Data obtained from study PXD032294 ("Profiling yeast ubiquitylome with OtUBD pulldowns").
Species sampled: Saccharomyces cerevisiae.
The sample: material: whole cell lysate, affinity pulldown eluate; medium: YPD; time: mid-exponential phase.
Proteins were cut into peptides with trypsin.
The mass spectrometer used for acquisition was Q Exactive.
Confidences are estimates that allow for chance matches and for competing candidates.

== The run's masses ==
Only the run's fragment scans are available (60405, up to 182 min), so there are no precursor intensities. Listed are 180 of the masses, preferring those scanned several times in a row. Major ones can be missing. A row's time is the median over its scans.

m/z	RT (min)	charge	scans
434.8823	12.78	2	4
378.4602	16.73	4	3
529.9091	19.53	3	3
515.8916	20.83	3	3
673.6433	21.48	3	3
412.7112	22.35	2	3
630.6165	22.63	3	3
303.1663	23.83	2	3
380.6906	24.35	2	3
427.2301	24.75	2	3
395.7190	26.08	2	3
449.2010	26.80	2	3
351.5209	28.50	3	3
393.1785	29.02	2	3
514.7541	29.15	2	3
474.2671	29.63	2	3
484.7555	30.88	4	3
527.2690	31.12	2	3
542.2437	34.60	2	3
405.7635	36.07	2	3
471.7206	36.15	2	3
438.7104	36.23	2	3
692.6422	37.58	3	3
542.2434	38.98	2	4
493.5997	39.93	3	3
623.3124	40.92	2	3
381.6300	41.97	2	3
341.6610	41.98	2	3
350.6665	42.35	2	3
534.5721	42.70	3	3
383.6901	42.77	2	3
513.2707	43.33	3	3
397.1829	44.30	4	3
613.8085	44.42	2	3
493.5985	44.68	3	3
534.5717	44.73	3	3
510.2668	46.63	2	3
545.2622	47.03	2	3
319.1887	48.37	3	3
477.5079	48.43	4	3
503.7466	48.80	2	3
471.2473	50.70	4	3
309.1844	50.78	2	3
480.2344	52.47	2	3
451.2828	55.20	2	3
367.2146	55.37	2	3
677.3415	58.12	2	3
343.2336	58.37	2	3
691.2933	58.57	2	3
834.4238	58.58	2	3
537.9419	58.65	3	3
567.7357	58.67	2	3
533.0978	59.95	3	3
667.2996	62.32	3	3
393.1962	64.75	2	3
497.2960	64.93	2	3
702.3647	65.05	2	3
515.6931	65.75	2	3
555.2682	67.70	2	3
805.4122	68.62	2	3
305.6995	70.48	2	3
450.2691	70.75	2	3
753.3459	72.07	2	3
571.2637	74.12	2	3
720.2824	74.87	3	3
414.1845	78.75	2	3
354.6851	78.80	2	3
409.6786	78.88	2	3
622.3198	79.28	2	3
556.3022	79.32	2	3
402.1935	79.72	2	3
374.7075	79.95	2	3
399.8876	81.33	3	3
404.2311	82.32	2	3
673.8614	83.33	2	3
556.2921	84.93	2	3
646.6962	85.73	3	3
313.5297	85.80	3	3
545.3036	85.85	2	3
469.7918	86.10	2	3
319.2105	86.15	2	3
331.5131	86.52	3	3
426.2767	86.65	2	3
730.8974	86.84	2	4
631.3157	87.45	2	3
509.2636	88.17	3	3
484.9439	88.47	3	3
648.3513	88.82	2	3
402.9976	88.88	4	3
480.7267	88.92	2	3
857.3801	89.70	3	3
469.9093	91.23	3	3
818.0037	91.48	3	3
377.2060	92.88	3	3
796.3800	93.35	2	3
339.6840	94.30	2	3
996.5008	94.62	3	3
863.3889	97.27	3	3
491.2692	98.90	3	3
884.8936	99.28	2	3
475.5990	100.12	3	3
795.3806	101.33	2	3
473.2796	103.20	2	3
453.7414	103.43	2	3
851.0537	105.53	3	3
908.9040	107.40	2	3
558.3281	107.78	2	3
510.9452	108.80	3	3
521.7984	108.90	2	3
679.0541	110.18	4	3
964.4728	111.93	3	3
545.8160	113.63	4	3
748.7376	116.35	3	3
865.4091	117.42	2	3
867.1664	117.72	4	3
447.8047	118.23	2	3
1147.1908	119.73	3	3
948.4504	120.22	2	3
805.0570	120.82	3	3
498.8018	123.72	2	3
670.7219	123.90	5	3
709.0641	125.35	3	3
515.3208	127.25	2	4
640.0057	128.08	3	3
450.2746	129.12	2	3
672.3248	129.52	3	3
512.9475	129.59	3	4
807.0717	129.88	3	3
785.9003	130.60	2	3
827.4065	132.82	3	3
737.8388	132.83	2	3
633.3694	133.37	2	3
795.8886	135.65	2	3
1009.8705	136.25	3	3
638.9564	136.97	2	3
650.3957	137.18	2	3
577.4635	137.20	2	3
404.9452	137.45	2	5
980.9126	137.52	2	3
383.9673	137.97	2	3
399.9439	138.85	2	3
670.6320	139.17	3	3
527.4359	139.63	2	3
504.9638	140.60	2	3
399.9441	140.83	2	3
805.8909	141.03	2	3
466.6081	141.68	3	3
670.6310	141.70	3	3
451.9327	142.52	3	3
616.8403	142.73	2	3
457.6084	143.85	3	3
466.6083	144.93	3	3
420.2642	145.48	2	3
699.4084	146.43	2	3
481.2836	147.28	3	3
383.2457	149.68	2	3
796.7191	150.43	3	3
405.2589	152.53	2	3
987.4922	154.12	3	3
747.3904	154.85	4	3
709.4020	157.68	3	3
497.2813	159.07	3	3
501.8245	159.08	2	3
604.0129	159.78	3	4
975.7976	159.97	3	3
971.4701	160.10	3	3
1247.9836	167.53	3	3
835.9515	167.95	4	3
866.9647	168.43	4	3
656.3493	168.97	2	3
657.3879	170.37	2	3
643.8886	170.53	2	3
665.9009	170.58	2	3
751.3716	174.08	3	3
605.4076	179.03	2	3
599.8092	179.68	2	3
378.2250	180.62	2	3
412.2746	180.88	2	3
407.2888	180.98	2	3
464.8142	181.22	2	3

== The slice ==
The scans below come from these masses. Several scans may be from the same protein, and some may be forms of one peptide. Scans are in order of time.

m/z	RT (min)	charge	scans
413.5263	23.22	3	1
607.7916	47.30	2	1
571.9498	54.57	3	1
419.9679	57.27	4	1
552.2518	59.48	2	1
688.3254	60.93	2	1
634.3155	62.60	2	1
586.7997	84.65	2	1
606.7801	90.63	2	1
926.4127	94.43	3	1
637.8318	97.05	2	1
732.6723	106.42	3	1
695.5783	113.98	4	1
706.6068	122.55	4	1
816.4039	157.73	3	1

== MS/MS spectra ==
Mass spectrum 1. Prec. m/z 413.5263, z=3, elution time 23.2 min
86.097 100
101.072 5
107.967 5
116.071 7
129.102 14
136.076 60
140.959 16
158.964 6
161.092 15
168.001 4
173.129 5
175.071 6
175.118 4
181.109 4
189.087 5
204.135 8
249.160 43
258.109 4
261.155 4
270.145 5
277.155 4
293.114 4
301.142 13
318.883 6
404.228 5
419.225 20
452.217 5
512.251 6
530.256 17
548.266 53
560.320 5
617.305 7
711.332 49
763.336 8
Peaks accounted for:
y1-18: 129.102
Y immonium: 136.076
a2: 161.092
b2: 189.087
b3-18: 258.109
y2: 261.155
y6: 763.336
Candidate: TSSTVYSHDNK
Chance of being right: 90%
Close rivals: none

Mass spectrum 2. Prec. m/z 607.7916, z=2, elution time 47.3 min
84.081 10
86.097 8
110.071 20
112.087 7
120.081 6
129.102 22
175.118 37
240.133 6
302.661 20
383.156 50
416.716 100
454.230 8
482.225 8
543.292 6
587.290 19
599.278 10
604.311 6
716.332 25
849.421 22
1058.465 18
Peaks accounted for:
R-17 immonium: 112.087
y1: 175.118
a3: 240.133
y5^2: 302.661
b4: 383.156
y7^2: 416.716
a5: 454.230
b5: 482.225
y5-17: 587.290
parent-17^2: 599.278
y5: 604.311
y6-17: 716.332
Candidate: (pyro)-QGVDVESEGRR
Chance of being right: 90%
Close rivals: none

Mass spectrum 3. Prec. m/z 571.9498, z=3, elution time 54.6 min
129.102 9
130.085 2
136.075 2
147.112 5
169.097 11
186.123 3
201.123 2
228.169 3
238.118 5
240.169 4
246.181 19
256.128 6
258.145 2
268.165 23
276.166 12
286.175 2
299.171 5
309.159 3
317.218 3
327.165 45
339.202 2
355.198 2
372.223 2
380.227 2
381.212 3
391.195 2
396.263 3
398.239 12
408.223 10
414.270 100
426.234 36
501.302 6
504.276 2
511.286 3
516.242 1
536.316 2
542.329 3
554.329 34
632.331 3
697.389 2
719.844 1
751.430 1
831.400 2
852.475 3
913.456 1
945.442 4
Peaks accounted for:
y2: 276.166
y3: 391.195
y4: 504.276
b4: 516.242
y5: 632.331
b12^2: 719.844
b7: 831.400
b8: 945.442
Candidate: TREEMLANHQLDTR
Chance of being right: 90%
Close rivals: none

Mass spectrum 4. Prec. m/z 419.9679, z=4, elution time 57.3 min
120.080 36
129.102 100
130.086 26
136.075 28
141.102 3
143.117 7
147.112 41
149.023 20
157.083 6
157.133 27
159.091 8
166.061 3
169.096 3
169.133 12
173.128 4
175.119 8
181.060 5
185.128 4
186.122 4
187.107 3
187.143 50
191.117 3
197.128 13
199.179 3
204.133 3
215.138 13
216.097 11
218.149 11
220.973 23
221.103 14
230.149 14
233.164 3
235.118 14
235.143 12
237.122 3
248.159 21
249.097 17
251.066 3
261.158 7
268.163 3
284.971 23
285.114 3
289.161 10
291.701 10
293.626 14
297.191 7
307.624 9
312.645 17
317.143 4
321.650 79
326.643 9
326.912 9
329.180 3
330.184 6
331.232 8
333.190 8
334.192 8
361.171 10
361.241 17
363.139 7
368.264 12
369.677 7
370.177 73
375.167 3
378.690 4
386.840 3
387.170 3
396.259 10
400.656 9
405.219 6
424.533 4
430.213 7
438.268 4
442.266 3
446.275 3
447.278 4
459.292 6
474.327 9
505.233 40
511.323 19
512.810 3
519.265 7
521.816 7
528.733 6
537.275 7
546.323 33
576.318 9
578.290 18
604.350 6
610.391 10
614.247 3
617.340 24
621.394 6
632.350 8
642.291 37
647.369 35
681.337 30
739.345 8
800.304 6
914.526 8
Peaks accounted for:
F immonium: 120.080
y1-18: 129.102
y1-17: 130.086
y1: 147.112
a2: 221.103
y2-18: 230.149
y2: 248.159
b2: 249.097
b5^2: 307.624
y3: 361.241
b3: 363.139
b7^2: 400.656
y4: 474.327
b9^2: 528.733
b5: 614.247
y5: 621.394
b7: 800.304
Candidate: (pyro)-QHNNHADKQFLLTK
Chance of being right: 99%
Close rivals: none

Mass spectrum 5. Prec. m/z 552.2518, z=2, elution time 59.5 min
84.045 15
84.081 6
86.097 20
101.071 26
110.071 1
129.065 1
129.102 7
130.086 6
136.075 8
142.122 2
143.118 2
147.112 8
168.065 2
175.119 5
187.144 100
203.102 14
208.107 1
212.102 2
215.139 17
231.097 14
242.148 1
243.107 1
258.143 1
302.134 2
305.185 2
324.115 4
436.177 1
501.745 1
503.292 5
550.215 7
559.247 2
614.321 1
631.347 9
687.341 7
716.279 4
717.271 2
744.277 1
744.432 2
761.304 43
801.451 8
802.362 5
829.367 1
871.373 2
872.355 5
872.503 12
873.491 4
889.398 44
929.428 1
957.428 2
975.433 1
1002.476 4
Peaks accounted for:
E-18 immonium: 84.045
L/I immonium: 86.097
Q immonium: 101.071
y1: 175.119
a2: 187.144
internal PN: 212.102
b2: 215.139
internal LQ: 242.148
y2: 324.115
y7-18^2: 436.177
y4: 550.215
y6-17: 744.277
y6: 761.304
Candidate: TLQPNPEC(mmts)R
Chance of being right: 98%
Close rivals: none

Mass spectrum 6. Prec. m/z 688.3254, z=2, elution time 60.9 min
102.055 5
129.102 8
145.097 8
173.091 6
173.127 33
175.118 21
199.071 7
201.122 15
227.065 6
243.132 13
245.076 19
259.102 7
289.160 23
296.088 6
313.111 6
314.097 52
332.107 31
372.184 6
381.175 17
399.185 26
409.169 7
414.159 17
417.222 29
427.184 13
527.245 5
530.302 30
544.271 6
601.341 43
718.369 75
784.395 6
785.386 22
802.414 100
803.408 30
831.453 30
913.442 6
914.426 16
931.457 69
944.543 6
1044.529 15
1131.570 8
Peaks accounted for:
a1: 102.055
internal SL-28: 173.127
y1: 175.118
internal SL: 201.122
b2-18: 227.065
internal LE: 243.132
b2: 245.076
y2: 289.160
b3-18: 314.097
b3: 332.107
y3: 417.222
b4-18: 427.184
y4: 530.302
y5: 601.341
y7-18: 784.395
y7-17: 785.386
y7: 802.414
y8-18: 913.442
y8-17: 914.426
y8: 931.457
y9: 1044.529
y10: 1131.570
Candidate: EDSLENSALQNR
Chance of being right: 99%
Close rivals: none

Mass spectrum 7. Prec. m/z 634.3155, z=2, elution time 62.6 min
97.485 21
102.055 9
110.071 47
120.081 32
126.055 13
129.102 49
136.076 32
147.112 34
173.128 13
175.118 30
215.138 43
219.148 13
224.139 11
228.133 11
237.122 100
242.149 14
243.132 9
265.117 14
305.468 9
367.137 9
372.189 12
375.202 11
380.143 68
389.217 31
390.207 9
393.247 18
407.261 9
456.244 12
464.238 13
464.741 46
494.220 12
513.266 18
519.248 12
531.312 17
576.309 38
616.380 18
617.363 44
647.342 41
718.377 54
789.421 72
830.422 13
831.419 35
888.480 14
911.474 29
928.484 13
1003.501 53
Peaks accounted for:
Y immonium: 136.076
y1: 175.118
a2: 237.122
internal VAA: 242.149
b2: 265.117
y3-18: 372.189
b3: 380.143
y3: 390.207
y5: 576.309
y6: 647.342
y7: 718.377
y8: 789.421
y9: 888.480
y10: 1003.501
Candidate: TYDVAAASVTNR
Chance of being right: 99%
Close rivals: none

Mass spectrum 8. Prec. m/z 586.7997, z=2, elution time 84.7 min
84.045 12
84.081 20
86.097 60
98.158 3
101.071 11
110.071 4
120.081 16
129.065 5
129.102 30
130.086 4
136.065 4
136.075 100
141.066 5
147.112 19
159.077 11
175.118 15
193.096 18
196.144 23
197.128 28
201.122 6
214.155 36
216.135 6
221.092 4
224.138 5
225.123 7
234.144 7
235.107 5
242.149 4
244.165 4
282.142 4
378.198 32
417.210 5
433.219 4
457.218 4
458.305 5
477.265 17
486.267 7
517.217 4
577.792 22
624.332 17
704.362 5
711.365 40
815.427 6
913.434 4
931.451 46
Peaks accounted for:
Q-17 immonium: 84.045
K-17 immonium: 84.081
L/I immonium: 86.097
a1: 101.071
F immonium: 120.081
y1-18: 129.102
y1-17: 130.086
Y immonium: 136.075
y1: 147.112
internal GY-28: 193.096
a2: 214.155
y2-18: 216.135
internal GY: 221.092
b2-18: 224.138
b2-17: 225.123
y2: 234.144
internal SF: 235.107
b2: 242.149
b3-17: 282.142
y4: 378.198
y9-18^2: 457.218
y5: 477.265
parent-18^2: 577.792
y6: 624.332
y7: 711.365
y9-18: 913.434
y9: 931.451
Candidate: QLGYSFVGSSK
Chance of being right: 99%
Close rivals: none

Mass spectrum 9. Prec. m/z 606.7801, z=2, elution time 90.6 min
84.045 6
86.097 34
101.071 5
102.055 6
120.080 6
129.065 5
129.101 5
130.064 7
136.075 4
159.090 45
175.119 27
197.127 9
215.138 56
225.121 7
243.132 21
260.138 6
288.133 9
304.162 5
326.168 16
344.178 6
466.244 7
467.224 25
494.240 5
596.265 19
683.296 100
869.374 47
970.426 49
Peaks accounted for:
E-18 immonium: 84.045
L/I immonium: 86.097
a1: 102.055
Y immonium: 136.075
W immonium: 159.090
y1: 175.119
a2: 215.138
b2-18: 225.121
b2: 243.132
internal TW-28: 260.138
internal TW: 288.133
y2: 304.162
b3-18: 326.168
b3: 344.178
y3: 467.224
y4: 596.265
y5: 683.296
y6: 869.374
y7: 970.426
Candidate: ELTWSEYER
Chance of being right: 99%
Close rivals: none

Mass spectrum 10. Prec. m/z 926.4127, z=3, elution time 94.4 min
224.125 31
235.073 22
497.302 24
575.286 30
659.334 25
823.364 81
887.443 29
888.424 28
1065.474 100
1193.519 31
Peaks accounted for:
b2: 235.073
y5: 575.286
y7: 823.364
y9: 1065.474
b11: 1193.519
Candidate: M(ox)SADFGRPSLDYENLNQTM(ox)SQANR
Chance of being right: 60%
Close rivals: another sequence or form, probability 40%

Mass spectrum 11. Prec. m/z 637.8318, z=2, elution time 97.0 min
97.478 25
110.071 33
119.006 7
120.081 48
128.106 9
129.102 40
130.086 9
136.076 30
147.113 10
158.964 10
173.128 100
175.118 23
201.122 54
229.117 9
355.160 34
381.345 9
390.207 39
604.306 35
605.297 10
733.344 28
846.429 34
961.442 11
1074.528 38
Peaks accounted for:
a2: 173.128
y1: 175.118
b2: 201.122
internal LD: 229.117
y3: 390.207
y5: 604.306
y6: 733.344
y7: 846.429
y8: 961.442
y9: 1074.528
Candidate: TVLDLEVN(deam)NTR
Chance of being right: 95%
Close rivals: none

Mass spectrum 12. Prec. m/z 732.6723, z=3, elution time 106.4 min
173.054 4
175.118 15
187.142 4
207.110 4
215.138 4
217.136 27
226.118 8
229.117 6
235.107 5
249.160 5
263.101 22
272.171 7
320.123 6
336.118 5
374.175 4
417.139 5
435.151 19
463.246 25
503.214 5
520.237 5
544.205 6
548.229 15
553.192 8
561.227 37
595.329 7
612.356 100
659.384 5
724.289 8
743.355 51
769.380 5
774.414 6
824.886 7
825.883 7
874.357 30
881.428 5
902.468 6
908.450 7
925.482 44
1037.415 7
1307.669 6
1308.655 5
Peaks accounted for:
b2: 173.054
y1: 175.118
internal PQ: 226.118
internal DL: 229.117
internal DF-28: 235.107
internal DF: 263.101
y2: 272.171
b3: 320.123
internal GYD: 336.118
b4-18: 417.139
b4: 435.151
y8^2: 463.246
a5: 520.237
b5: 548.229
internal PQGYD: 561.227
y5-17: 595.329
y5: 612.356
y13^2: 743.355
y14^2: 824.886
y15^2: 881.428
y8-17: 908.450
y8: 925.482
Candidate: GDFDLYPQGYDPTDPSRPR
Chance of being right: 99%
Close rivals: none

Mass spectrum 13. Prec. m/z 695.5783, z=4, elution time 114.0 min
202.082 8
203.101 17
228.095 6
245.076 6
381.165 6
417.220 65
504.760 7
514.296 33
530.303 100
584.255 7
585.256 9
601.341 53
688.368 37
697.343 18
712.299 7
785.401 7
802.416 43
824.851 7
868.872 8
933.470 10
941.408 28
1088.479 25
Against scan 6, this peptide measures about 1403.65 Da heavier. Recurring here: scan 6's y3, y4, y5 and y7.
Peaks accounted for:
internal NS: 202.082
internal DE: 245.076
b3-18: 381.165
y3: 417.220
y4: 530.303
b5: 584.255
y5: 601.341
y6: 688.368
b6: 697.343
y7: 802.416
b8: 941.408
b9: 1088.479
Candidate: NFHNAIDEFSTKEDSLENSALQNR
Chance of being right: 90%
Close rivals: none

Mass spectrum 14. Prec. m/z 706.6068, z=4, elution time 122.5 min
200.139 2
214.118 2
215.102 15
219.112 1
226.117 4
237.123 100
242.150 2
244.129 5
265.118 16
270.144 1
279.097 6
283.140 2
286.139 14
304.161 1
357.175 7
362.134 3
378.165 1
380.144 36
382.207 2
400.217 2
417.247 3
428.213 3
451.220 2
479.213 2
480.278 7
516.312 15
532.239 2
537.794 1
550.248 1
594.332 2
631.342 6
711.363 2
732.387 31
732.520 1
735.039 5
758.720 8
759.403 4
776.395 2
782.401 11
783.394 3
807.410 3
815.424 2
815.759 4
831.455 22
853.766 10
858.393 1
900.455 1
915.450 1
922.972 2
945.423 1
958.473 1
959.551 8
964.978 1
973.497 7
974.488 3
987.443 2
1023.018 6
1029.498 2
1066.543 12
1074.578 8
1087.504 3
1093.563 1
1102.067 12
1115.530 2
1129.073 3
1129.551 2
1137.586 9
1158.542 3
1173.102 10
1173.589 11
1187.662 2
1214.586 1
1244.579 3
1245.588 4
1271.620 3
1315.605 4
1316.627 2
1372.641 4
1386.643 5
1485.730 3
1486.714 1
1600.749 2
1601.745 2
Peaks accounted for:
internal AAA: 214.118
internal DV: 215.102
a2: 237.123
internal VAA: 242.150
internal DK: 244.129
b2: 265.118
internal YD: 279.097
internal DVA: 286.139
y2: 304.161
internal DVAA: 357.175
b3-18: 362.134
internal YDV: 378.165
b3: 380.144
y3-17: 400.217
y3: 417.247
a4: 451.220
b4: 479.213
y8^2: 480.278
y4: 516.312
b5-18: 532.239
y9^2: 537.794
b5: 550.248
y10^2: 594.332
y5: 631.342
y18^3: 711.363
y6: 732.387
y19^3: 735.039
y20^3: 758.720
y21^3: 782.401
y22^3: 815.424
y22^3 M+1: 815.759
y7: 831.455
y23^3: 853.766
y15^2: 922.972
y8: 959.551
y16-17^2: 964.978
y16^2: 973.497
y17^2: 1023.018
y18^2: 1066.543
y9: 1074.578
y19^2: 1102.067
y20-17^2: 1129.073
y20^2: 1137.586
y21^2: 1173.102
y10: 1187.662
y23-17^2: 1271.620
b24-17^2: 1316.627
Candidate: TYDVAAASVTNREEELDKVTDVIER
Chance of being right: 99%
Close rivals: none

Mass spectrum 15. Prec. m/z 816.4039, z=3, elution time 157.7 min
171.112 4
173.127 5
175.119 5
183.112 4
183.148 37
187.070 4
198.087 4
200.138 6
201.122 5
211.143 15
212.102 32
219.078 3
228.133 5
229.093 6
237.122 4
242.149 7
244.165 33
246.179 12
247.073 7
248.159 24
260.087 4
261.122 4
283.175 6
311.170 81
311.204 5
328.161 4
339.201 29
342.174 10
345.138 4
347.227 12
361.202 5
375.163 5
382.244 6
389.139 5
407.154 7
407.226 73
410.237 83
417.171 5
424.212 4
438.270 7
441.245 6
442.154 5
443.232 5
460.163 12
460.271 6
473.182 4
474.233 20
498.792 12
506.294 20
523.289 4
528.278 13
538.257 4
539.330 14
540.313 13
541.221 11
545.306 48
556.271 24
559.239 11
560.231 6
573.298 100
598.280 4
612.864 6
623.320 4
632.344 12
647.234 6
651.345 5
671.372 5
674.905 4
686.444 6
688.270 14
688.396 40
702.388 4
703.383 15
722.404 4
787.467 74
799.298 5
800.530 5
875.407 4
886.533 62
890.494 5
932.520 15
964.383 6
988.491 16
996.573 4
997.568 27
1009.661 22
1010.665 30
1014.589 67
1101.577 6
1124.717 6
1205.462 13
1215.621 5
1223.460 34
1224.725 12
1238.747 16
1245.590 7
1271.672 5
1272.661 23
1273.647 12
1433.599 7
Peaks accounted for:
b3-18: 198.087
y2: 248.159
internal GSD: 260.087
internal VNN: 328.161
internal PIQ: 339.201
internal NNL: 342.174
b4: 345.138
y3: 347.227
internal FGSD: 407.154
internal PIQV: 438.270
internal QVVN: 441.245
b5-18: 442.154
b5: 460.163
internal EDVE: 473.182
y9-18^2: 498.792
b6-18: 541.221
b6: 559.239
y11^2: 612.864
y6-17: 671.372
b7: 688.270
y6: 688.396
y7: 787.467
b8-18: 799.298
y8: 886.533
b9: 964.383
y9-18: 996.573
y9-17: 997.568
y9: 1014.589
b12-18: 1205.462
b12: 1223.460
y11: 1224.725
b14: 1433.599
Candidate: ASGEDVEEFGSDPIQVVNNLVTK
Chance of being right: 99%
Close rivals: none

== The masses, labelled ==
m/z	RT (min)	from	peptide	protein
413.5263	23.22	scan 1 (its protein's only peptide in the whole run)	TSSTVYSHDNK	VPS15 (rests on one peptide)
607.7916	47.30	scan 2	(pyro)-QGVDVESEGRR	DNF2
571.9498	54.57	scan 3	TREEMLANHQLDTR	DNF2
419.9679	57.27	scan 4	(pyro)-QHNNHADKQFLLTK	SEC11
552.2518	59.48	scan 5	TLQPNPEC(mmts)R	DNF2
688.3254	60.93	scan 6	EDSLENSALQNR	DNF2
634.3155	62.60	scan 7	TYDVAAASVTNR	DNF2
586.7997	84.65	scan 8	QLGYSFVGSSK	DNF2
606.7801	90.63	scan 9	ELTWSEYER	DNF2
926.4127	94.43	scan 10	M(ox)SADFGRPSLDYENLNQTM(ox)SQANR (uncertain)	DNF2, if the peptide is right
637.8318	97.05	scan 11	TVLDLEVN(deam)NTR	DNF2
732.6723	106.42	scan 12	GDFDLYPQGYDPTDPSRPR	DNF2
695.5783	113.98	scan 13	NFHNAIDEFSTKEDSLENSALQNR	DNF2
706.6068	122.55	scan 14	TYDVAAASVTNREEELDKVTDVIER	DNF2
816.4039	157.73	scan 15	ASGEDVEEFGSDPIQVVNNLVTK	DNF2

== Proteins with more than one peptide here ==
- Scans 2, 3, 5, 6, 7, 8, 9, 11, 12, 13, 14 and 15: 12 peptides of Phospholipid-transporting ATPase DNF2 (DNF2, Q12675). These scans cover residues 178-201, 304-314, 429-437, 749-759, 855-865, 960-968, 972-996, 1060-1082, 1461-1479 and 1570-1583 of its 1612 residues. Scan 10 may belong here too.